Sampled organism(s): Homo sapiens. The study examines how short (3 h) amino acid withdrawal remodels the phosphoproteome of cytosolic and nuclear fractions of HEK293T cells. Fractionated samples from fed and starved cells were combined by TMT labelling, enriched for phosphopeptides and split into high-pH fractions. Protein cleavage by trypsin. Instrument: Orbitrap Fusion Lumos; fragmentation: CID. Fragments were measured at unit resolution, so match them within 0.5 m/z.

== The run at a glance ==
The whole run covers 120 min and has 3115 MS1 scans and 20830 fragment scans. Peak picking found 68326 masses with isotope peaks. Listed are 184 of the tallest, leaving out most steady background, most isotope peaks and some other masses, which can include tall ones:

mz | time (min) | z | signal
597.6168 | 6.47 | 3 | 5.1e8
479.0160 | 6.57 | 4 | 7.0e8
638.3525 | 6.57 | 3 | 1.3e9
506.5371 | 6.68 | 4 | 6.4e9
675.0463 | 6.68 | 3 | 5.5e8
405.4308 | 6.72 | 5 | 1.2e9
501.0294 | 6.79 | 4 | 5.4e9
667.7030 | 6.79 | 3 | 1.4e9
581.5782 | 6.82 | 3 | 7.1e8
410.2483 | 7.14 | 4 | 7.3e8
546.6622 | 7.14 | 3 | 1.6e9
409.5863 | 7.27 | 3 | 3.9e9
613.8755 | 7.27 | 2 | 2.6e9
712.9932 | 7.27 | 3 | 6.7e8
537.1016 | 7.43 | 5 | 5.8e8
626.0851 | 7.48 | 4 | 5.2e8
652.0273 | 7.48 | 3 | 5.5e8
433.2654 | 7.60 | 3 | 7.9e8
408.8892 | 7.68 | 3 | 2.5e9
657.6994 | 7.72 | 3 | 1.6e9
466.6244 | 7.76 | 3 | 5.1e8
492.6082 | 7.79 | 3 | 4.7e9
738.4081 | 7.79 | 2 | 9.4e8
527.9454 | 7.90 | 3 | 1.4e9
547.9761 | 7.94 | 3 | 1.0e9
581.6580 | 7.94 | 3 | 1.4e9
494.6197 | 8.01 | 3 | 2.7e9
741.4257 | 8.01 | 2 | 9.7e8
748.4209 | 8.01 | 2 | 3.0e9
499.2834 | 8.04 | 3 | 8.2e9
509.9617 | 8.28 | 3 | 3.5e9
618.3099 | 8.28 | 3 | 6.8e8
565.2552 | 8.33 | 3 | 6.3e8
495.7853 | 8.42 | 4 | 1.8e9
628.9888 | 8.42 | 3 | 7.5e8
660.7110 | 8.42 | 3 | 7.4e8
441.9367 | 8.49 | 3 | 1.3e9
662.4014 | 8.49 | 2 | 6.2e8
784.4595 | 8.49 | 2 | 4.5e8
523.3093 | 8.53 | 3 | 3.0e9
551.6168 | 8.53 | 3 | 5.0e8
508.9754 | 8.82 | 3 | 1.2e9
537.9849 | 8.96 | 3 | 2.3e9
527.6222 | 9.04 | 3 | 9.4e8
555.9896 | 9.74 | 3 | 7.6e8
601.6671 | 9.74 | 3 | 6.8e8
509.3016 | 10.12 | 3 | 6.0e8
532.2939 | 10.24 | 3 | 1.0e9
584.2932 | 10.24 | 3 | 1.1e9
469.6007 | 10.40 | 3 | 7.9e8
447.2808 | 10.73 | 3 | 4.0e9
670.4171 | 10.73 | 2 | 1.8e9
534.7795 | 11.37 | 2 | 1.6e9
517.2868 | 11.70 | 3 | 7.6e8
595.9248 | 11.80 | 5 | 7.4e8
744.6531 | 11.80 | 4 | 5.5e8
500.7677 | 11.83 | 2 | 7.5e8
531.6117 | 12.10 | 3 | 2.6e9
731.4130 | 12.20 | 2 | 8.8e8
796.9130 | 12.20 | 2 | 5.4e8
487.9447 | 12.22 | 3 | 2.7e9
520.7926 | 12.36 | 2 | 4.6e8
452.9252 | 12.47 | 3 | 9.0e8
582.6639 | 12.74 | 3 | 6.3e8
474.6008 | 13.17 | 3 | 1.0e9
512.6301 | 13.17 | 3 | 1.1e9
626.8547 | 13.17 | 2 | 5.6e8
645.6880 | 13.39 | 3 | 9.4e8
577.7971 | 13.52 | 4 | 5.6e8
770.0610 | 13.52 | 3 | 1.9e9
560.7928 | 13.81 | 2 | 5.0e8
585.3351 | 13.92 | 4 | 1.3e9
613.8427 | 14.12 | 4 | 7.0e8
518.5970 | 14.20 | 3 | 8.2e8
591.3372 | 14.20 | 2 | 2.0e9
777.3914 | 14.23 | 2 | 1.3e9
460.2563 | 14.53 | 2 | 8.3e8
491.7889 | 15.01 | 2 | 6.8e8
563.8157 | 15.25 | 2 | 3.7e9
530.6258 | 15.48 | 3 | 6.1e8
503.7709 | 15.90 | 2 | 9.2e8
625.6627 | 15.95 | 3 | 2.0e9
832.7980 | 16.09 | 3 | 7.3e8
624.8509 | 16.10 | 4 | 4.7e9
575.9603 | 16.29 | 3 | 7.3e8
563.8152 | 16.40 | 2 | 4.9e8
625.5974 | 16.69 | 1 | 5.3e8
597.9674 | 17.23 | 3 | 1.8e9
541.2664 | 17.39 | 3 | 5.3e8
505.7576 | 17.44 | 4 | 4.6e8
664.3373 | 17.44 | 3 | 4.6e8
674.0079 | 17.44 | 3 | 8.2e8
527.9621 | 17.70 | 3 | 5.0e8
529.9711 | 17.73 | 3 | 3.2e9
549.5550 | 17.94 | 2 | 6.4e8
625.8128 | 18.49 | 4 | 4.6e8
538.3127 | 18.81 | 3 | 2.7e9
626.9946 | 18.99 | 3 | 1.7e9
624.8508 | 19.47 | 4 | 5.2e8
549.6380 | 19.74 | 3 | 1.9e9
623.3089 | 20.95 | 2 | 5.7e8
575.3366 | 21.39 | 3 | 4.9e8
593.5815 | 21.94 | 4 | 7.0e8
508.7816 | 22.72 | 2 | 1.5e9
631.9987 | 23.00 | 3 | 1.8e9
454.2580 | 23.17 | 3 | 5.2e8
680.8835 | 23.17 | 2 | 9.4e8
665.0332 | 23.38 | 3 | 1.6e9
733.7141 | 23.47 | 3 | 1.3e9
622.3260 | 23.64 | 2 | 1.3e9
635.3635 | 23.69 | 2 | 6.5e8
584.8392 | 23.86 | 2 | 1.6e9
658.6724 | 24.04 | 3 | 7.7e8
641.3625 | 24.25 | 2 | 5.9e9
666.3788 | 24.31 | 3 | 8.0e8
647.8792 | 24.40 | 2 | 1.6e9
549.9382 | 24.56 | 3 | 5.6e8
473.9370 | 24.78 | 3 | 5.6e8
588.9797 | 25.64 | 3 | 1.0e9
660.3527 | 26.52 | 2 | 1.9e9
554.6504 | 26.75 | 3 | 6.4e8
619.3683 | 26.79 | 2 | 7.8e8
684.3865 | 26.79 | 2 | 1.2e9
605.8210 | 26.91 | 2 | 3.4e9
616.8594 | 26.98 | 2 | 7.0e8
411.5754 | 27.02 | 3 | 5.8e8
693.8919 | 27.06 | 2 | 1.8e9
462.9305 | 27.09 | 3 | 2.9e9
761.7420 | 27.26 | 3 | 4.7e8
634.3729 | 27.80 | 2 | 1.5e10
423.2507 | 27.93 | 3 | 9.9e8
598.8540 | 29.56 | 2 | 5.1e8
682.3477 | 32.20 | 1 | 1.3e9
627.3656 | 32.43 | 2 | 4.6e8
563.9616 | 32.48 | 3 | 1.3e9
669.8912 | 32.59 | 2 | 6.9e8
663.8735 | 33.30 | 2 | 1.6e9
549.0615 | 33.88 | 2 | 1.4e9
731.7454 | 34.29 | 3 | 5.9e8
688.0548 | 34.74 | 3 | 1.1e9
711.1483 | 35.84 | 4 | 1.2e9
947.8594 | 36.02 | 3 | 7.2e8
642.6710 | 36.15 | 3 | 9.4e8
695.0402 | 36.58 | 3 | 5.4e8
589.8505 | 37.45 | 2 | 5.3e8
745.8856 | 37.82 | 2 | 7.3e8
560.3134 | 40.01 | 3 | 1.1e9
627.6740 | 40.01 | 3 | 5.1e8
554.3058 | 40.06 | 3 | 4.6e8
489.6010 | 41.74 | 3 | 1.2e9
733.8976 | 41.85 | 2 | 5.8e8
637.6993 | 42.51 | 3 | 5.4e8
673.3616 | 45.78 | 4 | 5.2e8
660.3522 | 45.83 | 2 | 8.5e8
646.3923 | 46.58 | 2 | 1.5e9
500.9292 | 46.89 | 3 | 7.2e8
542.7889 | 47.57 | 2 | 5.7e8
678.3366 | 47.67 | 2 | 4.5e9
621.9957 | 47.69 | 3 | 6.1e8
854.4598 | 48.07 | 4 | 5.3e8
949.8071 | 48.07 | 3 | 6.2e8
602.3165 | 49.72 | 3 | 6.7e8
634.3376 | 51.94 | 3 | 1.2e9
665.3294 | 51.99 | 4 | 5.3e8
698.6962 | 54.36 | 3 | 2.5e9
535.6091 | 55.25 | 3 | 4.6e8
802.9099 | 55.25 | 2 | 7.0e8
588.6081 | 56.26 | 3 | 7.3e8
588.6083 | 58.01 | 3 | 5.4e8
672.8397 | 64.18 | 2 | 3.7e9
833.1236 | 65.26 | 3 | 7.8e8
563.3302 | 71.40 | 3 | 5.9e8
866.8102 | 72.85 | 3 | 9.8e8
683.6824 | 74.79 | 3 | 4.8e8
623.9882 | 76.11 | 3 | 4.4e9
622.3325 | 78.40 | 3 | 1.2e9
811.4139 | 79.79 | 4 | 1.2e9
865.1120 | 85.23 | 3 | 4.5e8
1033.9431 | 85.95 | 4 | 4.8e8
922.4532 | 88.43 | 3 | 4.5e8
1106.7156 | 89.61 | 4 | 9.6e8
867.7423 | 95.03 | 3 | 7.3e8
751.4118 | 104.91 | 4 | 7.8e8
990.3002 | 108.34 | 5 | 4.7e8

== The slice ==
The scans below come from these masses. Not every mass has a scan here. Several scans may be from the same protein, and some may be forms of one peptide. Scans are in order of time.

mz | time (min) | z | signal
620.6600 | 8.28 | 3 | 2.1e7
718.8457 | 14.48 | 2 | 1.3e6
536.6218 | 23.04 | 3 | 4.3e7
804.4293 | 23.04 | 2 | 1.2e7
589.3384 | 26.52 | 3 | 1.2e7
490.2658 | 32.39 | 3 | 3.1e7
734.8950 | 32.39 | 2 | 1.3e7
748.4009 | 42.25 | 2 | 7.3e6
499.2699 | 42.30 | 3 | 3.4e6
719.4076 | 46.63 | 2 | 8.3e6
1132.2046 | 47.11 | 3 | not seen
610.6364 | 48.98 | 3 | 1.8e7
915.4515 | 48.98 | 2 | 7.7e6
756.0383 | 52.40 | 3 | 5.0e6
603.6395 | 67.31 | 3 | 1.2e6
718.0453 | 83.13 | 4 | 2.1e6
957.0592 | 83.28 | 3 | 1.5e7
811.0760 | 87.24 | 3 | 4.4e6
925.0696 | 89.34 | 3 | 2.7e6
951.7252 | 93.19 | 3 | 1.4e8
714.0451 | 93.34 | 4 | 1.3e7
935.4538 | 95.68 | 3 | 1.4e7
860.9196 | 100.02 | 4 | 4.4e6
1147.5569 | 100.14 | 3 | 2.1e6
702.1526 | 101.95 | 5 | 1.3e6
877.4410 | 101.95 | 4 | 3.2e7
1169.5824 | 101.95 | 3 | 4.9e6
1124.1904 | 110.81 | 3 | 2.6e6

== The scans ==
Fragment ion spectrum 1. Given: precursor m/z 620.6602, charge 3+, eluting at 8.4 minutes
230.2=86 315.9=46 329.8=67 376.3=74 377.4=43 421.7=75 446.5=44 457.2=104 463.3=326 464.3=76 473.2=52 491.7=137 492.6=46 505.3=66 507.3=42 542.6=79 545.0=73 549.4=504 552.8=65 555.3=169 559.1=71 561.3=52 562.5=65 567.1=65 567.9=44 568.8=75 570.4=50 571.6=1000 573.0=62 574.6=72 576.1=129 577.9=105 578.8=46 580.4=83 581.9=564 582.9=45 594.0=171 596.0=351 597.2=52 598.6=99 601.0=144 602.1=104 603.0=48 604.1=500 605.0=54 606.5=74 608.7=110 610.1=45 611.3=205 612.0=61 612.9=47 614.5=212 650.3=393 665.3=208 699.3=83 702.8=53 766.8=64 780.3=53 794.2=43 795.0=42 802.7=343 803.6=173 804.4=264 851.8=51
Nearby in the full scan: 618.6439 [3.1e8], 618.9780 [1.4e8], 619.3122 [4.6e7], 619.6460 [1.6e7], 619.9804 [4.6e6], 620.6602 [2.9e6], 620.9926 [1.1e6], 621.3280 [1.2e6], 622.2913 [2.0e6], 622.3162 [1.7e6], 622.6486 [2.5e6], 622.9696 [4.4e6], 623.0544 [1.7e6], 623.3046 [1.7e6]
Hits:
  [TMT6plex]-K[TMT6plex]APSAS[Phospho]DSDSK[TMT6plex]: 98%
Protein: Hepatoma-derived growth factor-related protein 2 (HDGFL2, Q7Z4V5)
Fragment assignments: 376.3 y1; 463.3 y2; 665.3 y4; 780.3 y5; 457.2 b5^2; 598.6 b7^2; 699.3 b9^2; 491.7 b6-H3PO4^2; 549.4 b7-H3PO4^2; 650.3 b9-H3PO4^2; 464.3 y2 M+1

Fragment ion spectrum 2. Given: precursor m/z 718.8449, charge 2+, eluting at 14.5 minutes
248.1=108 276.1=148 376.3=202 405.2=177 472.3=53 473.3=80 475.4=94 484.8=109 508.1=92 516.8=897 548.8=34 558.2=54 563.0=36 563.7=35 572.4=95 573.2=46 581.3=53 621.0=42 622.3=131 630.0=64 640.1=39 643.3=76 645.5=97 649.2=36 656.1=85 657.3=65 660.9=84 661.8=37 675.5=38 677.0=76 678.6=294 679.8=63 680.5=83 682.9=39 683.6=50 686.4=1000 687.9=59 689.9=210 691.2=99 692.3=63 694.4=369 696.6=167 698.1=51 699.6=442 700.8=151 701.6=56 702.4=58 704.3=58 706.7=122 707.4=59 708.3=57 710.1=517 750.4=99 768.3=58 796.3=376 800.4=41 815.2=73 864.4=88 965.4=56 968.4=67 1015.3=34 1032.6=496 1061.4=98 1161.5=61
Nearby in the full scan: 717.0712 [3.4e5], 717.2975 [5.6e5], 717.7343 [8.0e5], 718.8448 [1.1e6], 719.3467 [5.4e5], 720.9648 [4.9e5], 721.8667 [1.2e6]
Hits: no peptide assigned

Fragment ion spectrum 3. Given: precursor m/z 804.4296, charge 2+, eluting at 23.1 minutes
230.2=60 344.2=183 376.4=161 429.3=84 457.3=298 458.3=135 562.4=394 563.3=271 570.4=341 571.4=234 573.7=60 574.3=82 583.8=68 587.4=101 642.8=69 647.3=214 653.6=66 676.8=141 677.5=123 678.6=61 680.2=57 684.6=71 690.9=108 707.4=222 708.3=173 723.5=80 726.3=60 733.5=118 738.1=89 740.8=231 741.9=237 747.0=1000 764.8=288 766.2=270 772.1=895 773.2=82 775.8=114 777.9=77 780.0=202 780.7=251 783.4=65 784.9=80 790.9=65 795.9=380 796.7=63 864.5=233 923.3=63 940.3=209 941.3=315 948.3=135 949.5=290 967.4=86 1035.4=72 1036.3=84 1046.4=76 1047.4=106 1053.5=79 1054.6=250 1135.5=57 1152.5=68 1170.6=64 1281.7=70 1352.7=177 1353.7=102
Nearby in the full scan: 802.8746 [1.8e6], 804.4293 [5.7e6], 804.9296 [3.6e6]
Hits:
  [TMT6plex]-NIIHGS[Phospho]DSVK[TMT6plex]: 99%
Protein: Putative nucleoside diphosphate kinase (NME2P1, O60361) (or a close relative)
Fragment assignments: 376.4 y1; 562.4 y3; 677.5 y4; 344.2 b1; 457.3 b2; 570.4 b3; 707.4 b4; 1053.5 y8-H3PO4; 583.8 y9-H3PO4^2; 429.3 a2; 795.9 parent-H2O^2; 678.6 y4 M+1

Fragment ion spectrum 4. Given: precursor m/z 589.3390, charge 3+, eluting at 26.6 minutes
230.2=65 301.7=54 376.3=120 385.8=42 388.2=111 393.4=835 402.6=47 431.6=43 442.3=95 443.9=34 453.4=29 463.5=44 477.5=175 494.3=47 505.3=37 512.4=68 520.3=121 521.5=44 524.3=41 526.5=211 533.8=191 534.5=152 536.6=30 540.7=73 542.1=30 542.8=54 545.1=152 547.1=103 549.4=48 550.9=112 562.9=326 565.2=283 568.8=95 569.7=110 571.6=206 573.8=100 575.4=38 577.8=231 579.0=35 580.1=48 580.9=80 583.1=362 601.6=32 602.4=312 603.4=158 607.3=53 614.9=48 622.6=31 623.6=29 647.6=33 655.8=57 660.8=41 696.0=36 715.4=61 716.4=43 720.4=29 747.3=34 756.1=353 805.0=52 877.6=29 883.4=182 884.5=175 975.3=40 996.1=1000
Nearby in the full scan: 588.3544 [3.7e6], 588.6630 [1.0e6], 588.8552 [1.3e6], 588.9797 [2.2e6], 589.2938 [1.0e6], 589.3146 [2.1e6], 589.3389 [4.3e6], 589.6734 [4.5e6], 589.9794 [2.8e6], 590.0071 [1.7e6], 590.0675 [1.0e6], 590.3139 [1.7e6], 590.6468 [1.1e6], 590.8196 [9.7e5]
Hits:
  [TMT6plex]-EK[TMT6plex]S[Phospho]PALPEK[TMT6plex]: 98%
Protein: Tubulinyl-Tyr carboxypeptidase 2 (VASH2, Q86V25)
Fragment assignments: 376.3 y1; 505.3 y2; 602.4 y3; 715.4 y4; 526.5 b5^2; 583.1 b6^2; 393.4 b3-H3PO4^2; 477.5 b5-H3PO4^2; 533.8 b6-H3PO4^2; 573.8 b6-H2O^2; 442.3 y6^2 or b3^2; 883.4 b3 or y6; 603.4 y3 M+1

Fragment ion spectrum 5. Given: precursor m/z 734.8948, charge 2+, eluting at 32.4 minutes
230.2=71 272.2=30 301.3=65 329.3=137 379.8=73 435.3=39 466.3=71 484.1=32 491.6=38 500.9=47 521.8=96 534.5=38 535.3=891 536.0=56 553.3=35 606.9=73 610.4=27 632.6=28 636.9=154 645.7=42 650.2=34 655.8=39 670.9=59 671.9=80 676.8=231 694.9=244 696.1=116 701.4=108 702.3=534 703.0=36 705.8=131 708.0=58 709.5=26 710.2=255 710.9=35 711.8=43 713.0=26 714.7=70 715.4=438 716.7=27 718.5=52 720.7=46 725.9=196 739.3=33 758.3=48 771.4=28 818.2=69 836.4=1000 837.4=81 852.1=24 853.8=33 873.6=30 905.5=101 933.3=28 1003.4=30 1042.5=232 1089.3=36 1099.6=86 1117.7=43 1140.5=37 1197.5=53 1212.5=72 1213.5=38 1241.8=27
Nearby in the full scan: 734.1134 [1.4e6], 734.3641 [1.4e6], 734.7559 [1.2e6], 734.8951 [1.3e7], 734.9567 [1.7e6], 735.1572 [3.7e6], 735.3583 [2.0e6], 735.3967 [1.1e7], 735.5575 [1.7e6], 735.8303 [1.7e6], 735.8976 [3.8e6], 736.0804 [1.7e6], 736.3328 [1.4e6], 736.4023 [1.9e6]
Hits:
  [TMT6plex]-VHS[Phospho]PPASLVPR: 98%
Protein: Mini-chromosome maintenance complex-binding protein (MCMBP, Q9BTE3)
Fragment assignments: 272.2 y2; 739.3 y7; 836.4 y8; 1003.4 y9; 1140.5 y10; 329.3 b1; 905.5 y9-H3PO4; 1042.5 y10-H3PO4; 521.8 y10-H3PO4^2; 535.3 b3-H3PO4; 500.9 b8-H3PO4^2; 1099.6 b9-H3PO4; 301.3 a1; 702.3 a4; 725.9 parent-H2O^2; 837.4 y8 M+1

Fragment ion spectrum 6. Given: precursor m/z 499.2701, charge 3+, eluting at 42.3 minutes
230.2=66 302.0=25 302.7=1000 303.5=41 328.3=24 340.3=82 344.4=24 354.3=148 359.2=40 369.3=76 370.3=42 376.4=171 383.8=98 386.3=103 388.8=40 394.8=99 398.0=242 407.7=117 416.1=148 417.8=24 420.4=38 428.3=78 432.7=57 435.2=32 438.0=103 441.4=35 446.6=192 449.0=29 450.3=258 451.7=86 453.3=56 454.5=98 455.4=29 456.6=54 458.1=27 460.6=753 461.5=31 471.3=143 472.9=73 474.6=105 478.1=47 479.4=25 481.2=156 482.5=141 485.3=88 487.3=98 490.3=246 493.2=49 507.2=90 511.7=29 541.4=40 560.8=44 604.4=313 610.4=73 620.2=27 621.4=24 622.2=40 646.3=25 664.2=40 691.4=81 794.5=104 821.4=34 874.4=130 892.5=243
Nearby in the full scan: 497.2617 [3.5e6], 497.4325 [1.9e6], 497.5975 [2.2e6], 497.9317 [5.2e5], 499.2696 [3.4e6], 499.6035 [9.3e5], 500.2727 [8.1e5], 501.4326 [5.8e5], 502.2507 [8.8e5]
Hits:
  [TMT6plex]-TPLS[Phospho]PSPMK[TMT6plex]: 98%
Protein: Cytospin-A (SPECC1L, Q69YQ0)
Fragment assignments: 376.4 y1; 507.2 y2; 604.4 y3; 302.7 y3^2; 691.4 y4; 394.8 y5^2; 428.3 b2; 541.4 b3; 892.5 b6; 490.3 y2-NH3; 610.4 b4-H3PO4; 354.3 b5-H3PO4^2; 794.5 b6-H3PO4; 398.0 b6-H3PO4^2; 438.0 b6-H2O^2; 446.6 b7-H3PO4^2 or b6^2

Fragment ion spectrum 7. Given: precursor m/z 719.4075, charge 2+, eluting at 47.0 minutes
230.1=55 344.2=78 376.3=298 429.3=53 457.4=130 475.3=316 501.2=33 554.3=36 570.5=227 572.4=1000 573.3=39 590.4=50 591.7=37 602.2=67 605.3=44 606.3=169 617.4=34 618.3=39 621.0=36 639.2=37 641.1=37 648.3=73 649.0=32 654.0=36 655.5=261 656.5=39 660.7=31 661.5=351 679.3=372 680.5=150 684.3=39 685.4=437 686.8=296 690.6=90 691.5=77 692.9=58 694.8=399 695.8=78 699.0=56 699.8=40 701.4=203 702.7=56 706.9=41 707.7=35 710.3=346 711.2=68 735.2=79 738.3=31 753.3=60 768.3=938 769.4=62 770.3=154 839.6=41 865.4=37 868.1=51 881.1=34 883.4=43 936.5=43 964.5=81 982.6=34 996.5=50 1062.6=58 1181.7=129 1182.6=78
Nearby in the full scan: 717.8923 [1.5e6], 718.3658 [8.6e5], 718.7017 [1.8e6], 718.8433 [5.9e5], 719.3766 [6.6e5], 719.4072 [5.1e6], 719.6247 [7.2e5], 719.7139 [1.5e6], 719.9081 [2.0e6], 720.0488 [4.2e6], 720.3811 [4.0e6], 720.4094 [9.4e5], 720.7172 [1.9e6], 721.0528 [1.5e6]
Hits:
  [TMT6plex]-NLLDT[Phospho]PVK[TMT6plex]: 99%
Protein: Methylcytosine dioxygenase TET2 (TET2, Q6N021)
Fragment assignments: 376.3 y1; 475.3 y2; 572.4 y3; 753.3 y4; 344.2 b1; 570.5 b3; 685.4 b4; 1062.6 b7; 554.3 y3-H2O; 655.5 y4-H3PO4; 770.3 y5-H3PO4; 996.5 y7-H3PO4; 768.3 b5-H3PO4; 865.4 b6-H3PO4; 429.3 a2; 457.4 b2 or y2-H2O; 964.5 y6-NH3 or b7-H3PO4; 710.3 parent-H2O^2; 573.3 y3 M+1; 656.5 y4-H3PO4 M+1; 769.4 b5-H3PO4 M+1

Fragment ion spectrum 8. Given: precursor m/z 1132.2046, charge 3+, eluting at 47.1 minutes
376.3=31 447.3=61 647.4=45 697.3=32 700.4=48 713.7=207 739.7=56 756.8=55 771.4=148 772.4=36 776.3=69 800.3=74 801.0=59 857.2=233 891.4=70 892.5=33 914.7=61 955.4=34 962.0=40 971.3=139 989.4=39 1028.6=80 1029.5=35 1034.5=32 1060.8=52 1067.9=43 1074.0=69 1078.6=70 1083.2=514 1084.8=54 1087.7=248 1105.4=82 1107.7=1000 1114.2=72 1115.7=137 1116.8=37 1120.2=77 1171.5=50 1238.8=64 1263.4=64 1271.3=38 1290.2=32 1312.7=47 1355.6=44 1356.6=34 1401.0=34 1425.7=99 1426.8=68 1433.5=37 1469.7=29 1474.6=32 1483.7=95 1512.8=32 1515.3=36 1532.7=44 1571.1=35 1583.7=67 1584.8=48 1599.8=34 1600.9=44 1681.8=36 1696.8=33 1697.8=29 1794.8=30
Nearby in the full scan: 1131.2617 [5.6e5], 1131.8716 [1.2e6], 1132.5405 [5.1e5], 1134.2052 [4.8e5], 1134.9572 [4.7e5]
Hits:
  [TMT6plex]-TPTGNAPSSES[Phospho]DIDISSPNVSHDESIAK[TMT6plex] as its M+1 isotope: 60%
  [TMT6plex]-TPTGNAPSS[Phospho]ESDIDISSPNVSHDESIAK[TMT6plex] as its M+1 isotope: 30%
  [TMT6plex]-TPTGNAPS[Phospho]SESDIDISSPNVSHDESIAK[TMT6plex] as its M+1 isotope: 5%
Protein: Histone acetyltransferase KAT7 (KAT7, O95251)
Fragment assignments (top candidate): 376.3 y1; 447.3 y2; 647.4 y4; 776.3 y5; 891.4 y6; 1115.7 y8; 1425.7 y11; 713.7 y11^2; 1512.8 y12; 756.8 y12^2; 1599.8 y13; 857.2 y14^2; 971.3 y16^2; 1483.7 y26^2; 700.4 b5; 771.4 b6; 1171.5 b10; 1681.8 b14; 1794.8 b15; 962.0 y16-H2O^2; 1583.7 b14-H3PO4; 1696.8 b15-H3PO4; 772.4 b6 M+1; 1116.8 y8 M+1; 1426.8 y11 M+1; 1584.8 b14-H3PO4 M+1; 1697.8 b15-H3PO4 M+1

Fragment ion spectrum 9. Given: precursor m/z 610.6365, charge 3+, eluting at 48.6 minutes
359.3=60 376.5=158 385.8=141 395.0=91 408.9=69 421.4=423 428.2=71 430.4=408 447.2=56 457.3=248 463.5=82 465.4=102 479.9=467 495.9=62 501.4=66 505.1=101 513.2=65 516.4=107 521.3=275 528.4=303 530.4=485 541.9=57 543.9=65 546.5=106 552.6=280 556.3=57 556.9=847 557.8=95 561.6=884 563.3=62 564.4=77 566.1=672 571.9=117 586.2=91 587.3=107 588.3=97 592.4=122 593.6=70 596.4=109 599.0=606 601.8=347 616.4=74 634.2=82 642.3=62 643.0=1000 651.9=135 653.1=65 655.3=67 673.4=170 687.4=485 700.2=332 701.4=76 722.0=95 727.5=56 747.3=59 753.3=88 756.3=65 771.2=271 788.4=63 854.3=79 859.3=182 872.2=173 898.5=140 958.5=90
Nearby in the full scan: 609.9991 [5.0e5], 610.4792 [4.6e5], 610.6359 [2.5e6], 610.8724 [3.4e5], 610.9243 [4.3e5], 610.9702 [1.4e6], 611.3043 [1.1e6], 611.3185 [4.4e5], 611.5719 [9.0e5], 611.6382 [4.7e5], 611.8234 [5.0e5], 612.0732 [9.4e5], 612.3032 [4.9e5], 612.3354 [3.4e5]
Hits:
  [TMT6plex]-GVMAVTAVTATAAS[Phospho]DR: 99%
Protein: Hepatoma-derived growth factor-related protein 2 (HDGFL2, Q7Z4V5)
Fragment assignments: 528.4 y4; 599.0 y5; 700.2 y6; 771.2 y7; 872.2 y8; 788.4 b6; 859.3 b7; 958.5 b8; 479.9 b8^2; 530.4 b9^2; 566.1 b10^2; 616.4 b11^2; 651.9 b12^2; 673.4 y7-H3PO4; 854.3 y8-H2O; 556.9 b10-H2O^2; 643.0 b12-H2O^2; 722.0 b14-H3PO4^2; 687.4 b13^2 or b5; 701.4 y6 M+1

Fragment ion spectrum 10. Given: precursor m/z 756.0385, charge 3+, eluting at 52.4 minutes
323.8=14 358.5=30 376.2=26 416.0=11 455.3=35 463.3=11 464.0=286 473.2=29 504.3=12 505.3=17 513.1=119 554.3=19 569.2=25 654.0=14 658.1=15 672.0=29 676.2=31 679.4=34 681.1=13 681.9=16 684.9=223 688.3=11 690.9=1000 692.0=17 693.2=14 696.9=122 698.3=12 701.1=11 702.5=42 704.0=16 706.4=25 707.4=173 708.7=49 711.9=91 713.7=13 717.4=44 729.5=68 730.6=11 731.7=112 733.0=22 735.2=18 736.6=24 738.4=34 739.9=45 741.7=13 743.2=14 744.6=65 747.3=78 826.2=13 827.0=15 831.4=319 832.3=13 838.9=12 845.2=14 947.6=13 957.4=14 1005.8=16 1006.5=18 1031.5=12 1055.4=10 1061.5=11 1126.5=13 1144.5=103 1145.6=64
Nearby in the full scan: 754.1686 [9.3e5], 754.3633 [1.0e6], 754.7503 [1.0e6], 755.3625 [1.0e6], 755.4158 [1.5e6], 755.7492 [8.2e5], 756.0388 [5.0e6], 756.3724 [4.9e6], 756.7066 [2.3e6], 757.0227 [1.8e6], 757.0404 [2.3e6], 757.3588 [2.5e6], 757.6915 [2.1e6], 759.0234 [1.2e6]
Hits:
  [TMT6plex]-SVSMLSLNT[Phospho]PNS[Phospho]NRK[TMT6plex]: 65%
  something unlisted: 35%
Protein: Protein ECT2 (ECT2, Q9H8V3), if the peptide is right
Fragment assignments: 376.2 y1; 513.1 y6^2; 747.3 b5; 358.5 y4-H3PO4^2; 464.0 y6-H3PO4^2; 729.5 b5-H2O; 1144.5 b9-H3PO4; 730.6 b5-H2O M+1; 1145.6 b9-H3PO4 M+1

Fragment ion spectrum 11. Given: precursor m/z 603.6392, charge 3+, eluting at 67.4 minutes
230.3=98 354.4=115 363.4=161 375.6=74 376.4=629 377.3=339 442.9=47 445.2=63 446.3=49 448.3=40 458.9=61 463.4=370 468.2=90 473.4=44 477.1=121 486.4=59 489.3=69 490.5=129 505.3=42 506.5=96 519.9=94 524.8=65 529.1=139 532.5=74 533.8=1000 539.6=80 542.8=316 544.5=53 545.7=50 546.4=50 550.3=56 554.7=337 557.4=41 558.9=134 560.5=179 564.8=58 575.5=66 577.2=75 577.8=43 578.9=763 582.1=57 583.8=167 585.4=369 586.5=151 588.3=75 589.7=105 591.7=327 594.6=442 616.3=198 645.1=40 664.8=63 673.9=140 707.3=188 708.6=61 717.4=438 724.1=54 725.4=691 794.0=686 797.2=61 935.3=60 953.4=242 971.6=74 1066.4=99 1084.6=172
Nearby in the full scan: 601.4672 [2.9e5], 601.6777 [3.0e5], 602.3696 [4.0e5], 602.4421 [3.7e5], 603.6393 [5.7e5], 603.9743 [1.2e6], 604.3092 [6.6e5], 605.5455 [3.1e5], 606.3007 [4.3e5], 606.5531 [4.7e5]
Hits:
  [TMT6plex]-TS[Phospho]LADSSIFDSK[TMT6plex]: 70%
  [TMT6plex]-TSLADS[Phospho]SIFDSK[TMT6plex]: 15%
  [TMT6plex]-T[Phospho]SLADSSIFDSK[TMT6plex]: 10%
Protein: Protein ECT2 (ECT2, Q9H8V3)
Fragment assignments (top candidate): 376.4 y1; 463.4 y2; 725.4 y4; 363.4 y4^2; 797.2 b5; 442.9 b6^2; 971.6 b7; 486.4 b7^2; 1084.6 b8; 542.8 b8^2; 616.3 b9^2; 673.9 b10^2; 717.4 b11^2; 560.5 y3-H2O; 707.3 y4-H2O; 953.4 b7-H2O; 533.8 b8-H2O^2

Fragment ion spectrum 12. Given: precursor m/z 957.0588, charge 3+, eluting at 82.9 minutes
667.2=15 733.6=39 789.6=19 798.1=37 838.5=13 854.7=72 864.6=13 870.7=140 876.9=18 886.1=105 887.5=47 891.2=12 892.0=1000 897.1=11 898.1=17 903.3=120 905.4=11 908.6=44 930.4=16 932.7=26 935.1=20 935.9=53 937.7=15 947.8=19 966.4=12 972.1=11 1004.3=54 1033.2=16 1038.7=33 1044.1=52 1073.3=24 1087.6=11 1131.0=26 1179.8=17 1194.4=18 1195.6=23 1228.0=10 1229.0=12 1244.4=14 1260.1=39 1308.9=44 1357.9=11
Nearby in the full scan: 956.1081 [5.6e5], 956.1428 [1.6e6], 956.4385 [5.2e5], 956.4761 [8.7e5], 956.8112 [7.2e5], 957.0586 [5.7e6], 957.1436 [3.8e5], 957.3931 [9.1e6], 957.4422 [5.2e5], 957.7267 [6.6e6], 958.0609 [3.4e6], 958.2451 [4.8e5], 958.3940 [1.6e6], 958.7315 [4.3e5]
Hits:
  [TMT6plex]-AFWM[Oxidation]AIGGDRDEIEGLS[Phospho]S[Phospho]DEEH: 95%
Protein: Alpha- and gamma-adaptin-binding protein p34 (AAGAB, Q6PD74)
Fragment assignments: 733.6 b11^2; 798.1 b12^2; 854.7 b13^2; 1038.7 b17-H3PO4^2; 1308.9 b21-H3PO4^2

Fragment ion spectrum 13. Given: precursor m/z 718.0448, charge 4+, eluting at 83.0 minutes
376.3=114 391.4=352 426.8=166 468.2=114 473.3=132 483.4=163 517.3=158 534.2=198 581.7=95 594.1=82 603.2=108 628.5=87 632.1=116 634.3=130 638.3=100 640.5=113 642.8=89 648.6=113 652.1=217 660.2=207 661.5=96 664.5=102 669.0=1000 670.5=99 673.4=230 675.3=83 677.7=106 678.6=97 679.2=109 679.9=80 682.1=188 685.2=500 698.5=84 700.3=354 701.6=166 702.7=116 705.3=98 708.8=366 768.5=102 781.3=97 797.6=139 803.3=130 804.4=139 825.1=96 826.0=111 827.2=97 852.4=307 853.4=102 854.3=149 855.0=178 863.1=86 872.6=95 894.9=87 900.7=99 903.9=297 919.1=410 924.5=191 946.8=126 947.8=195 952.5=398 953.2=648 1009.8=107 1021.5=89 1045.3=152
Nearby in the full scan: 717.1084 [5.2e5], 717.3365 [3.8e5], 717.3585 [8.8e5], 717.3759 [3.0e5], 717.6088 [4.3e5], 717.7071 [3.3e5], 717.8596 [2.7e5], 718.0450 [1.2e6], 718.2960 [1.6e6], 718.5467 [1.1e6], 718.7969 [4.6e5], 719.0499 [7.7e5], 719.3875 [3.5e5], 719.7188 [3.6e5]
Hits:
  [TMT6plex]-AFWM[Oxidation]AIGGDRDEIEGLS[Phospho]S[Phospho]DEEH: 98%
Protein: Alpha- and gamma-adaptin-binding protein p34 (AAGAB, Q6PD74)
Fragment assignments: 863.1 y6; 924.5 y15^2; 953.2 y16^2; 634.3 b3; 781.3 b4; 391.4 b4^2; 852.4 b5; 854.3 b13^2; 919.1 b14^2; 947.8 b15^2; 853.4 b5 M+1

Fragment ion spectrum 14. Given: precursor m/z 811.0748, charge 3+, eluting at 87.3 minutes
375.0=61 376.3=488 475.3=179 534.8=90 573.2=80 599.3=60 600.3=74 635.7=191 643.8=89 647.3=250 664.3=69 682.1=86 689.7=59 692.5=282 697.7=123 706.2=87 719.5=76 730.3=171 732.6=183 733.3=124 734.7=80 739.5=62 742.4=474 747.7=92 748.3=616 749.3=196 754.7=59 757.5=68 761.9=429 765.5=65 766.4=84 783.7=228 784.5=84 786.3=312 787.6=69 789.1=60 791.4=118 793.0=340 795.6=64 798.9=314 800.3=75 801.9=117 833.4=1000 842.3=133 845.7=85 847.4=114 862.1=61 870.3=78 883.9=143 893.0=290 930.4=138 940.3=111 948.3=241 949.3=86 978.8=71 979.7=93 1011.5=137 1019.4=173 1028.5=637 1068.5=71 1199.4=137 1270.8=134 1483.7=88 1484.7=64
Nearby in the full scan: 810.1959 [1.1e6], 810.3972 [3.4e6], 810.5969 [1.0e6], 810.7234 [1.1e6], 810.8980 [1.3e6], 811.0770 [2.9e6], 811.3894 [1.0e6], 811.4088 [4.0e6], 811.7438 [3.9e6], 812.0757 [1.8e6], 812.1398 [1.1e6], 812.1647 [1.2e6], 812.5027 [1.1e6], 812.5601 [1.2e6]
Hits:
  [TMT6plex]-S[Phospho]SDDLLAGMAGGVTVTN[Deamidated]GVK[TMT6plex]: 90%
Protein: Cytospin-A (SPECC1L, Q69YQ0)
Fragment assignments: 376.3 y1; 475.3 y2; 647.3 y4; 748.3 y5; 375.0 y5^2; 847.4 y6; 948.3 y7; 599.3 b3; 940.3 b6; 1011.5 b7; 1068.5 b8; 534.8 b8^2; 1199.4 b9; 600.3 b9^2; 635.7 b10^2; 664.3 b11^2; 1483.7 b13; 742.4 b13^2; 793.0 b14^2; 893.0 b16^2; 978.8 b18^2; 1028.5 b19^2; 730.3 y5-H2O; 643.8 b12-H3PO4^2; 733.3 b13-H2O^2; 833.4 b15-H2O^2; 883.9 b16-H2O^2; 979.7 b19-H3PO4^2; 1019.4 b19-H2O^2; 842.3 b15^2 or b6-H3PO4; 930.4 y7-H2O or b18-H3PO4^2; 749.3 y5 M+1; 949.3 y7 M+1; 1484.7 b13 M+1

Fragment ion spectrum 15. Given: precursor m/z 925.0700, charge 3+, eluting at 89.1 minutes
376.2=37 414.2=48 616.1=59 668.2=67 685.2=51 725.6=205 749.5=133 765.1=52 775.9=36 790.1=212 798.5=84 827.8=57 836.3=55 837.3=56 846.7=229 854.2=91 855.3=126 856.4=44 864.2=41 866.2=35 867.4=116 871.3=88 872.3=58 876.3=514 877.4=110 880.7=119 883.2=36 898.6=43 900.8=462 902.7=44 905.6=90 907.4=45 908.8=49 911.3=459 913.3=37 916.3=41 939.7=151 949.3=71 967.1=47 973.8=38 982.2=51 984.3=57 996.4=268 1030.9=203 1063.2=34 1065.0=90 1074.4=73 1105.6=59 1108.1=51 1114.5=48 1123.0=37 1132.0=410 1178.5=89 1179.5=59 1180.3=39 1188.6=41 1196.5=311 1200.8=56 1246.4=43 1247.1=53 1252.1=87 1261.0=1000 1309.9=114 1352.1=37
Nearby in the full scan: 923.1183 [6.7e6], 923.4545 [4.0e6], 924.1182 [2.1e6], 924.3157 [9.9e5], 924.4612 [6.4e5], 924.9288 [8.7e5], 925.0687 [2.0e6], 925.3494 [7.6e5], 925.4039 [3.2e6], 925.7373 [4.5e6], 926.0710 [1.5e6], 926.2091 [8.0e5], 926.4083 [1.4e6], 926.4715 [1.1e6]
Hits:
  [TMT6plex]-AFWMAIGGDRDEIEGLS[Phospho]SDEEH: 70%
  [TMT6plex]-AFWMAIGGDRDEIEGLSS[Phospho]DEEH: 30%
Protein: Alpha- and gamma-adaptin-binding protein p34 (AAGAB, Q6PD74)
Fragment assignments (top candidate): 414.2 y3; 616.1 y5; 798.5 y13^2; 1178.5 b9; 725.6 b11^2; 790.1 b12^2; 846.7 b13^2; 911.3 b14^2; 939.7 b15^2; 1123.0 b18^2; 1309.9 b21^2; 685.2 y6-H3PO4; 855.3 y8-H3PO4; 984.3 y9-H3PO4; 749.5 y13-H3PO4^2; 1030.9 b17-H3PO4^2; 1132.0 b19-H3PO4^2; 1196.5 b20-H3PO4^2; 1261.0 b21-H3PO4^2; 856.4 y8-H3PO4 M+1; 1179.5 b9 M+1

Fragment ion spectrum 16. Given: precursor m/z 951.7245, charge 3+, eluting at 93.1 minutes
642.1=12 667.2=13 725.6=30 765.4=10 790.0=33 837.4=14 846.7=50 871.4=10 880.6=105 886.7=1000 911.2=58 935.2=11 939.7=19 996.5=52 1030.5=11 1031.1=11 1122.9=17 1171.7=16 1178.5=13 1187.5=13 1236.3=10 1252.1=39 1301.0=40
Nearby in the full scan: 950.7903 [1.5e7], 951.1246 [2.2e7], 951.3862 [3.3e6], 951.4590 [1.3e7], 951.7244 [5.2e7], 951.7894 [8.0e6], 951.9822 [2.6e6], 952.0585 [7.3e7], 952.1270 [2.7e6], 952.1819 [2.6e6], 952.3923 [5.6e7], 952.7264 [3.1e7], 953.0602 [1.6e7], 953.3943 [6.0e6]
Hits:
  [TMT6plex]-AFWMAIGGDRDEIEGLS[Phospho]S[Phospho]DEEH: 99%
Protein: Alpha- and gamma-adaptin-binding protein p34 (AAGAB, Q6PD74)
Fragment assignments: 725.6 b11^2; 911.2 b14^2; 886.7 y14-H2O^2; 1301.0 b21-H3PO4^2

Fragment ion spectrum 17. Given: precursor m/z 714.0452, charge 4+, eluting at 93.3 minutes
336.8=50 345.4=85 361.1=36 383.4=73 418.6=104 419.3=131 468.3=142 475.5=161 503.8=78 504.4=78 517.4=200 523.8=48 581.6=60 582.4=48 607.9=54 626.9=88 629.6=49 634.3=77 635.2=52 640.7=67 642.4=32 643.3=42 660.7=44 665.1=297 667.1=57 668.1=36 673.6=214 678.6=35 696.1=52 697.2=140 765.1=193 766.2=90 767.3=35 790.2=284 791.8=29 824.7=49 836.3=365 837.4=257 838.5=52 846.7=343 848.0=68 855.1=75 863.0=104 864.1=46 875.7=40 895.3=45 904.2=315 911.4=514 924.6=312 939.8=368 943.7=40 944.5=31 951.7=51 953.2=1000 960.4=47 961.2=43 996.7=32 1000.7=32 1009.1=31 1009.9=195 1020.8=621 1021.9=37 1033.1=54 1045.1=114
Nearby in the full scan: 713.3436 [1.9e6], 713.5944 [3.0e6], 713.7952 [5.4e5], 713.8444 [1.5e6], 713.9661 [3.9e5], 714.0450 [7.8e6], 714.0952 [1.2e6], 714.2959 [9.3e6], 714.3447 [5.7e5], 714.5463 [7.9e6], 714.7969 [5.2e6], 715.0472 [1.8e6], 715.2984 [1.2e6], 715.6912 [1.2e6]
Compared with scan 13, the neutral mass is about 16.00 Da lighter. Shared peaks include that scan's b3, y6, y15^2 and y16^2. Shifted by that mass, divided by the ion's charge: scan 13's b5 to 836.3, b14^2 to 911.4, b15^2 to 939.8.
Hits:
  [TMT6plex]-AFWMAIGGDRDEIEGLS[Phospho]S[Phospho]DEEH: 99%
Protein: Alpha- and gamma-adaptin-binding protein p34 (AAGAB, Q6PD74)
Fragment assignments: 696.1 y5; 863.0 y6; 1033.1 y8; 517.4 y8^2; 924.6 y15^2; 953.2 y16^2; 1009.9 y17^2; 1045.1 y18^2; 697.2 y18^3; 634.3 b3; 836.3 b5; 418.6 b5^2; 790.2 b12^2; 911.4 b14^2; 939.8 b15^2; 468.3 y8-H3PO4^2; 960.4 y17-H3PO4^2; 765.1 y6-H3PO4 or b4; 846.7 b13^2 or y14-H3PO4^2; 864.1 y6 M+1

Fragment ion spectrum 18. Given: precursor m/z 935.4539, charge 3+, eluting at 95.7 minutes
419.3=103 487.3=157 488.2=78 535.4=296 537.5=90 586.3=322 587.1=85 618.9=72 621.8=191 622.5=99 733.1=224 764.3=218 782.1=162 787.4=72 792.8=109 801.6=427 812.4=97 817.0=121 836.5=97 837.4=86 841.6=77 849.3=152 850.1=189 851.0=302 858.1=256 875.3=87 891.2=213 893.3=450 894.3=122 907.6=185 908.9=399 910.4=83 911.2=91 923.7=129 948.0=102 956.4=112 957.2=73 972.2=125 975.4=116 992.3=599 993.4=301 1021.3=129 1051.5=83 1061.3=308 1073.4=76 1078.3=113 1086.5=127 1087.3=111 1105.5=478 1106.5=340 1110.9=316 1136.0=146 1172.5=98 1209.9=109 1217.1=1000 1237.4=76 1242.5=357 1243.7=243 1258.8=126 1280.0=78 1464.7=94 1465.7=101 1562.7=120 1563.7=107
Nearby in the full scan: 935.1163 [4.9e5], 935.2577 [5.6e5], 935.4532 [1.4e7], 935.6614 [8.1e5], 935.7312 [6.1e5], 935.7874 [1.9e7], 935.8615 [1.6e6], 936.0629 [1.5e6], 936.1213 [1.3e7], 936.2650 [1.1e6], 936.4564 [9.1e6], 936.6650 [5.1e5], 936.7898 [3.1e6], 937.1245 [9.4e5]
Hits:
  [TMT6plex]-TSS[Phospho]VPEYVYNLHLVENDFVGGR: 40%
  [TMT6plex]-T[Phospho]SSVPEYVYNLHLVENDFVGGR: 30%
  [TMT6plex]-TS[Phospho]SVPEYVYNLHLVENDFVGGR: 30%
Protein: Plakophilin-2 (PKP2, Q99959)
Fragment assignments (top candidate): 535.4 y5; 764.3 y7; 893.3 y8; 992.3 y9; 1105.5 y10; 1242.5 y11; 621.8 y11^2; 817.0 y14^2; 1061.3 y18^2; 1110.9 y19^2; 1237.4 y21^2; 910.4 b6; 1073.4 b7; 1172.5 b8; 1562.7 b11; 782.1 b11^2; 956.4 b14^2; 1021.3 b15^2; 1078.3 b16^2; 1136.0 b17^2; 1258.8 b19^2; 875.3 y8-H2O; 487.3 b3-H3PO4; 586.3 b4-H3PO4; 812.4 b6-H3PO4; 1464.7 b11-H3PO4; 733.1 b11-H3PO4^2; 801.6 b12-H3PO4^2; 841.6 b12-H2O^2; 907.6 b14-H3PO4^2; 972.2 b15-H3PO4^2; 1086.5 b17-H3PO4^2; 858.1 b13-H3PO4^2 or y15-NH3^2; 975.4 y9-NH3 or b7-H3PO4; 587.1 b4-H3PO4 M+1; 894.3 y8 M+1; 993.4 y9 M+1; 1106.5 y10 M+1; 1243.7 y11 M+1; 1465.7 b11-H3PO4 M+1; 1563.7 b11 M+1

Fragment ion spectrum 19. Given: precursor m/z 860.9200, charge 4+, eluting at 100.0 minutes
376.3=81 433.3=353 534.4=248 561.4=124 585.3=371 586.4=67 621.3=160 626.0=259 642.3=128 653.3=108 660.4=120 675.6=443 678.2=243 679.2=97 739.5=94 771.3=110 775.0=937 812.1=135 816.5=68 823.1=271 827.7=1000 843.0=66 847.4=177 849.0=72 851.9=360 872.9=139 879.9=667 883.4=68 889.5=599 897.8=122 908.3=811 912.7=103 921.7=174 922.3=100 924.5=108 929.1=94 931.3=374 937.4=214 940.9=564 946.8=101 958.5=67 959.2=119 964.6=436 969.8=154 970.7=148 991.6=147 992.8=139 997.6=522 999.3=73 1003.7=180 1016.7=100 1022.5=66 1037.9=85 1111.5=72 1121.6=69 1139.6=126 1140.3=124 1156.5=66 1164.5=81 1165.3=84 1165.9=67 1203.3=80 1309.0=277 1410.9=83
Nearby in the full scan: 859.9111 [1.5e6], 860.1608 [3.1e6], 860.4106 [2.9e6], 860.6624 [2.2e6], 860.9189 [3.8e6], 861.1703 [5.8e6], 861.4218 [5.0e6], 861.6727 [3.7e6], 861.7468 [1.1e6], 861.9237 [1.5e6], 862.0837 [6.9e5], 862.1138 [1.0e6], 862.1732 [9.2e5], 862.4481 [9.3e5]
Hits:
  [TMT6plex]-IFYPEIEEVQALDDTERGS[Phospho]GGFGSTGK[TMT6plex]: 75%
  [TMT6plex]-IFYPEIEEVQALDDT[Phospho]ERGSGGFGSTGK[TMT6plex]: 20%
Protein: Deoxyuridine 5'-triphosphate nucleotidohydrolase, mitochondrial (DUT, P33316)
Fragment assignments (top candidate): 376.3 y1; 433.3 y2; 534.4 y3; 621.3 y4; 678.2 y5; 653.3 b3; 1121.6 b7; 1139.6 b17^2; 1309.0 b21^2; 1410.9 b23^2; 1111.5 y20-H3PO4^2; 660.4 y11^2 or y5-H2O; 775.0 b11^2 or y13^2; 879.9 b13-H2O^2 or b5; 946.8 b14^2 or y16^2; 679.2 y5 M+1

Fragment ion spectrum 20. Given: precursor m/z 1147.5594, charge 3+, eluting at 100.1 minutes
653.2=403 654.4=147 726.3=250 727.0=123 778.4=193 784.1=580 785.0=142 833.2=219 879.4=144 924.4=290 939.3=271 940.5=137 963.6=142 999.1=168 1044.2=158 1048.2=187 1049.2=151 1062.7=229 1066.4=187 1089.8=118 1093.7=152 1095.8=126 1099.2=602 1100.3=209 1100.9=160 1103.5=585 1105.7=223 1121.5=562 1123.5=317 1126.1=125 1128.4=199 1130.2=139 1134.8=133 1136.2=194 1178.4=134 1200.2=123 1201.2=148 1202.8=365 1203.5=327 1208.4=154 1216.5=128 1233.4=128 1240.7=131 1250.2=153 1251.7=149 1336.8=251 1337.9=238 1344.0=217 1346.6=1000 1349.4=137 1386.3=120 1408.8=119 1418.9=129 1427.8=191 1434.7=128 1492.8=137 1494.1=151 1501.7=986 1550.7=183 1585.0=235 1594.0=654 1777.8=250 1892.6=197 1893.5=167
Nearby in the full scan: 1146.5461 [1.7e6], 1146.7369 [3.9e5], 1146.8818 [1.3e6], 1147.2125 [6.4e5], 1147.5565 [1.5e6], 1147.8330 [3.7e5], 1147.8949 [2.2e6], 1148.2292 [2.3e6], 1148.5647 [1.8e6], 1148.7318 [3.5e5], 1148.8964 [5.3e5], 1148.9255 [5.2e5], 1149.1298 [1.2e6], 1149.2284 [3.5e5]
Hits:
  [TMT6plex]-IFYPEIEEVQALDDTERGS[Phospho]GGFGSTGK[TMT6plex]: 60%
  [TMT6plex]-IFYPEIEEVQALDDT[Phospho]ERGSGGFGSTGK[TMT6plex]: 20%
  [TMT6plex]-IFYPEIEEVQALDDTERGSGGFGS[Phospho]TGK[TMT6plex]: 5%
  something unlisted: 15%
Protein: Deoxyuridine 5'-triphosphate nucleotidohydrolase, mitochondrial (DUT, P33316)
Fragment assignments (top candidate): 939.3 y8; 833.2 y14^2; 1892.6 y16; 1095.8 y19^2; 1346.6 y23^2; 653.2 b3; 879.4 b5; 1121.5 b7; 1349.4 b9; 1251.7 b19^2; 726.3 y13-H3PO4^2; 784.1 y14-H3PO4^2; 1103.5 b7-H2O; 1202.8 b19-H3PO4^2; 654.4 b3 M+1; 940.5 y8 M+1; 1893.5 y16 M+1

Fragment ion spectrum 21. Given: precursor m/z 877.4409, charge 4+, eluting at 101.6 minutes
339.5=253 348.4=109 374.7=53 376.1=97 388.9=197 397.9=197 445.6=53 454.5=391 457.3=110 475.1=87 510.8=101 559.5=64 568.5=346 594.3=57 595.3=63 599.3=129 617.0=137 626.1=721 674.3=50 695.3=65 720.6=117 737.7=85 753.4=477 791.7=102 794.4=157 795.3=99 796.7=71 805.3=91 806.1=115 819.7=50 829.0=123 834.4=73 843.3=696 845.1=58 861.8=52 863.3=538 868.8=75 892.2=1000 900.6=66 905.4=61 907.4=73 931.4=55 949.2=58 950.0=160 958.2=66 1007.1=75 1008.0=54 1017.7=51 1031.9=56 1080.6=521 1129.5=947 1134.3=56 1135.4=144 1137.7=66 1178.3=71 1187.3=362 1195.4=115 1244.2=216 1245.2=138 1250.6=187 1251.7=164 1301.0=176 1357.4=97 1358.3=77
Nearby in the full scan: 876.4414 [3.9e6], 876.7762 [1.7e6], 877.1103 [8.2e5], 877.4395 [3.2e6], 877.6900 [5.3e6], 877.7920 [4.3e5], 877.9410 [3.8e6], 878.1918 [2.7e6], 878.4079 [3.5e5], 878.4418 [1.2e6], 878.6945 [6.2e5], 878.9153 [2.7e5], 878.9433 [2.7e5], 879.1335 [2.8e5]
Hits:
  [TMT6plex]-INHTVILDDPFDDPPDLLIPDRS[Phospho]PEPTR: 95%
Protein: Peptidyl-prolyl cis-trans isomerase-like 4 (PPIL4, Q8WUA2)
Fragment assignments: 599.3 y5; 1134.3 y9; 737.7 y12^2; 843.3 y14^2; 892.2 y15^2; 1007.1 y17^2; 1080.6 y18^2; 1129.5 y19^2; 753.4 y19^3; 791.7 y20^3; 1244.2 y21^2; 1301.0 y22^2; 1357.4 y23^2; 457.3 b2; 594.3 b3; 695.3 b4; 348.4 b4^2; 794.4 b5; 397.9 b5^2; 907.4 b6; 454.5 b6^2; 510.8 b7^2; 568.5 b8^2; 1250.6 b9; 626.1 b9^2; 674.3 b10^2; 805.3 b12^2; 863.3 b13^2; 1187.3 b19^2; 834.4 y14-H2O^2; 900.6 y16-H3PO4^2; 958.2 y17-H3PO4^2; 1137.7 y20-H3PO4^2; 720.6 y18^3 or y19-H3PO4^3; 795.3 b5 M+1; 1251.7 b9 M+1

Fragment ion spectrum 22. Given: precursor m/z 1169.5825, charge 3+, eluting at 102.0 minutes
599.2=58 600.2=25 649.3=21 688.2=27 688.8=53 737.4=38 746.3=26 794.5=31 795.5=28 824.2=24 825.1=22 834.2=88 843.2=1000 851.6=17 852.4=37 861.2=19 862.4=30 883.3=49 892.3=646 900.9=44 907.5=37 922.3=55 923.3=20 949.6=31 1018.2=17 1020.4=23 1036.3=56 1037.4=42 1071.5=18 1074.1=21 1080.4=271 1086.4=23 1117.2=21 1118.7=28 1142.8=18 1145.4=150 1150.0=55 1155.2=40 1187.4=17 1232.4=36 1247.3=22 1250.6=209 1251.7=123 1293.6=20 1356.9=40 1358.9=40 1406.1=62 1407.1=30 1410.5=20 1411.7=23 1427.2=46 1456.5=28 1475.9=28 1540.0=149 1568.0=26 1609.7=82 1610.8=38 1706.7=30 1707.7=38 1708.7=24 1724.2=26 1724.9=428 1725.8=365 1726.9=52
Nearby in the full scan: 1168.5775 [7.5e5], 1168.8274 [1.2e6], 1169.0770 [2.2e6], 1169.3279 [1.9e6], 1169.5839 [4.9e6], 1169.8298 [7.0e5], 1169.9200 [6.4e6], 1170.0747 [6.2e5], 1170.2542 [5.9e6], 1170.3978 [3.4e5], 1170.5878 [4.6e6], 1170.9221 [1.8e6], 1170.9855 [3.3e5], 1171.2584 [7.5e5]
The same neutral mass as scan 21, in a different charge state and at about the same time. Recurring here: that scan's b6, b9, y5, y12^2, y15^2 and y18^2.
Hits:
  [TMT6plex]-INHTVILDDPFDDPPDLLIPDRS[Phospho]PEPTR: 95%
Protein: Peptidyl-prolyl cis-trans isomerase-like 4 (PPIL4, Q8WUA2)
Fragment assignments: 599.2 y5; 922.3 y7; 737.4 y12^2; 892.3 y15^2; 949.6 y16^2; 1080.4 y18^2; 907.5 b6; 1250.6 b9; 1609.7 b12; 1724.9 b13; 1074.1 b17^2; 1036.3 y9-H3PO4; 834.2 y14-H2O^2; 1706.7 b13-H2O; 1707.7 b13-NH3; 843.2 y14^2 or y15-H3PO4^2; 600.2 y5 M+1; 923.3 y7 M+1; 1251.7 b9 M+1; 1610.8 b12 M+1; 1708.7 b13-NH3 M+1; 1725.8 b13 M+1

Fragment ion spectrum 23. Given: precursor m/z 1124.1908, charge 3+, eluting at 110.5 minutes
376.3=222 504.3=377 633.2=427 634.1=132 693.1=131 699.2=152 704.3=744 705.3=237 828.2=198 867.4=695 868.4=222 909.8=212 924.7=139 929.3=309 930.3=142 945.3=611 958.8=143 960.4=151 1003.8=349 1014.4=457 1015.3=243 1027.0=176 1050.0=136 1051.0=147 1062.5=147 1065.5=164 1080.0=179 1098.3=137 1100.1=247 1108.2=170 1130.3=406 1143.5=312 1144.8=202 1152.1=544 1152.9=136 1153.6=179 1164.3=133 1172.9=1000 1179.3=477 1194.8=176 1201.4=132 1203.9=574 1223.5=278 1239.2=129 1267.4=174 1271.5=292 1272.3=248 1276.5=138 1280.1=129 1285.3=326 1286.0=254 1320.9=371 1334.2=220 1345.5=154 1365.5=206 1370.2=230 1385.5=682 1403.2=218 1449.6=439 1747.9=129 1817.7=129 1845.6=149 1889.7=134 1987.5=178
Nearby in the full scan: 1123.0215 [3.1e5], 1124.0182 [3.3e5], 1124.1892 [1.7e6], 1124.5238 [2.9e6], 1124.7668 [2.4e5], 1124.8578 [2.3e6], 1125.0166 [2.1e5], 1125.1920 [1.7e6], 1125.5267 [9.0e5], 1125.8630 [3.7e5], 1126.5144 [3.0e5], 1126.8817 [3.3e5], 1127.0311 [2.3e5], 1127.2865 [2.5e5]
Hits:
  [Acetyl]-S[Phospho]DLEDDETPQLSAHALAALQEFYAEQK[TMT6plex]: 85%
  [Acetyl]-SDLEDDET[Phospho]PQLSAHALAALQEFYAEQK[TMT6plex]: 5%
  [Acetyl]-SDLEDDETPQLS[Phospho]AHALAALQEFYAEQK[TMT6plex]: 5%
Protein: EEF1A lysine methyltransferase 1 (EEF1AKMT1, Q8WVE0)
Fragment assignments (top candidate): 376.3 y1; 504.3 y2; 633.2 y3; 704.3 y4; 867.4 y5; 1014.4 y6; 1143.5 y7; 1271.5 y8; 924.7 y14^2; 960.4 y15^2; 1003.8 y16^2; 1172.9 y19^2; 1223.5 y20^2; 1345.5 y22^2; 1365.5 b11; 958.8 b17^2; 1179.3 b21^2; 1334.2 b23^2; 699.2 b6-H3PO4; 828.2 b7-H3PO4; 929.3 b8-H3PO4; 1267.4 b11-H3PO4; 1817.7 b17-H3PO4; 909.8 b17-H3PO4^2; 945.3 b18-H3PO4^2; 1065.5 b20-H3PO4^2; 1130.3 b21-H3PO4^2; 1203.9 b22-H3PO4^2; 1285.3 b23-H3PO4^2; 1320.9 b24-H3PO4^2; 1385.5 b25-H3PO4^2; 1449.6 b26-H3PO4^2; 634.1 y3 M+1; 705.3 y4 M+1; 868.4 y5 M+1; 930.3 b8-H3PO4 M+1; 1015.3 y6 M+1; 1272.3 y8 M+1

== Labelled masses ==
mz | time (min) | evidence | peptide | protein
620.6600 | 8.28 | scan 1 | [TMT6plex]-K[TMT6plex]APSAS[Phospho]DSDSK[TMT6plex] | HDGFL2
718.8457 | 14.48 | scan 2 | no label | -
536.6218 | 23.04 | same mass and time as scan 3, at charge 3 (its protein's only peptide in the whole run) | [TMT6plex]-NIIHGS[Phospho]DSVK[TMT6plex] | NME2P1 (or a close relative) (rests on one peptide)
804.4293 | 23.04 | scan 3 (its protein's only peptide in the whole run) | [TMT6plex]-NIIHGS[Phospho]DSVK[TMT6plex] | NME2P1 (or a close relative) (rests on one peptide)
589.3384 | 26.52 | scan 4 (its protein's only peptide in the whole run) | [TMT6plex]-EK[TMT6plex]S[Phospho]PALPEK[TMT6plex] | VASH2 (rests on one peptide)
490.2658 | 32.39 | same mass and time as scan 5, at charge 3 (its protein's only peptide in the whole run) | [TMT6plex]-VHS[Phospho]PPASLVPR | MCMBP (rests on one peptide)
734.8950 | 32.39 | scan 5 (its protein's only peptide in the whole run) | [TMT6plex]-VHS[Phospho]PPASLVPR | MCMBP (rests on one peptide)
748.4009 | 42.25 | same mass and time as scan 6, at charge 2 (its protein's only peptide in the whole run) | [TMT6plex]-TPLS[Phospho]PSPMK[TMT6plex] | SPECC1L (rests on one peptide)
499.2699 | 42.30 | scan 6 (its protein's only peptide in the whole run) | [TMT6plex]-TPLS[Phospho]PSPMK[TMT6plex] | SPECC1L (rests on one peptide)
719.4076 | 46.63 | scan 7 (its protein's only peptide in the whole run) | [TMT6plex]-NLLDT[Phospho]PVK[TMT6plex] | TET2 (rests on one peptide)
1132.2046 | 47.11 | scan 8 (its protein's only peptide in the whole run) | [TMT6plex]-TPTGNAPSSES[Phospho]DIDISSPNVSHDESIAK[TMT6plex] as its M+1 isotope (site uncertain) | KAT7 (rests on one peptide)
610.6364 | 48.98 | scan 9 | [TMT6plex]-GVMAVTAVTATAAS[Phospho]DR | HDGFL2
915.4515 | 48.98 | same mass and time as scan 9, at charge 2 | [TMT6plex]-GVMAVTAVTATAAS[Phospho]DR | HDGFL2
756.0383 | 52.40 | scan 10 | [TMT6plex]-SVSMLSLNT[Phospho]PNS[Phospho]NRK[TMT6plex] (uncertain) | ECT2, if the peptide is right
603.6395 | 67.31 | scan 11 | [TMT6plex]-TS[Phospho]LADSSIFDSK[TMT6plex] (site uncertain) | ECT2
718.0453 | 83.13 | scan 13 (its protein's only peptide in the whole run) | [TMT6plex]-AFWM[Oxidation]AIGGDRDEIEGLS[Phospho]S[Phospho]DEEH | AAGAB (rests on one peptide)
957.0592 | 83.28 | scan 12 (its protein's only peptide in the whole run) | [TMT6plex]-AFWM[Oxidation]AIGGDRDEIEGLS[Phospho]S[Phospho]DEEH | AAGAB (rests on one peptide)
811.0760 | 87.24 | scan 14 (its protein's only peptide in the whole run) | [TMT6plex]-S[Phospho]SDDLLAGMAGGVTVTN[Deamidated]GVK[TMT6plex] | SPECC1L (rests on one peptide)
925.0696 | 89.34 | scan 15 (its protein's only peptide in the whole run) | [TMT6plex]-AFWMAIGGDRDEIEGLS[Phospho]SDEEH (site uncertain) | AAGAB (rests on one peptide)
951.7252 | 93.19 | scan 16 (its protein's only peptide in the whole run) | [TMT6plex]-AFWMAIGGDRDEIEGLS[Phospho]S[Phospho]DEEH | AAGAB (rests on one peptide)
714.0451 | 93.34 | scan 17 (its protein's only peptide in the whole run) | [TMT6plex]-AFWMAIGGDRDEIEGLS[Phospho]S[Phospho]DEEH | AAGAB (rests on one peptide)
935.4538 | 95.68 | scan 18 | [TMT6plex]-TSS[Phospho]VPEYVYNLHLVENDFVGGR (site uncertain) | PKP2
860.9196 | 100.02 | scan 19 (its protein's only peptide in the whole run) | [TMT6plex]-IFYPEIEEVQALDDTERGS[Phospho]GGFGSTGK[TMT6plex] (site uncertain) | DUT (rests on one peptide)
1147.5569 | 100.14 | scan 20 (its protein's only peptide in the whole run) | [TMT6plex]-IFYPEIEEVQALDDTERGS[Phospho]GGFGSTGK[TMT6plex] (site uncertain) | DUT (rests on one peptide)
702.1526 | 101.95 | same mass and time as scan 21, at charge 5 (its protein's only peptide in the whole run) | [TMT6plex]-INHTVILDDPFDDPPDLLIPDRS[Phospho]PEPTR | PPIL4 (rests on one peptide)
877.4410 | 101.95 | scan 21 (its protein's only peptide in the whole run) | [TMT6plex]-INHTVILDDPFDDPPDLLIPDRS[Phospho]PEPTR | PPIL4 (rests on one peptide)
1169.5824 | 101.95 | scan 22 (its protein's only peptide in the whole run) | [TMT6plex]-INHTVILDDPFDDPPDLLIPDRS[Phospho]PEPTR | PPIL4 (rests on one peptide)
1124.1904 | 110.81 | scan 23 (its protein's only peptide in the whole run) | [Acetyl]-S[Phospho]DLEDDETPQLSAHALAALQEFYAEQK[TMT6plex] (site uncertain) | EEF1AKMT1 (rests on one peptide)

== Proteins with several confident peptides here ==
- Scans 1 and 9: 2 peptides of Hepatoma-derived growth factor-related protein 2 (HDGFL2, Q7Z4V5). These scans cover residues 124-139 and 227-237 of its 671 residues.
- Scans 6 and 14: 2 peptides of Cytospin-A (SPECC1L, Q69YQ0). These scans cover residues 54-73 and 865-873 of its 1117 residues.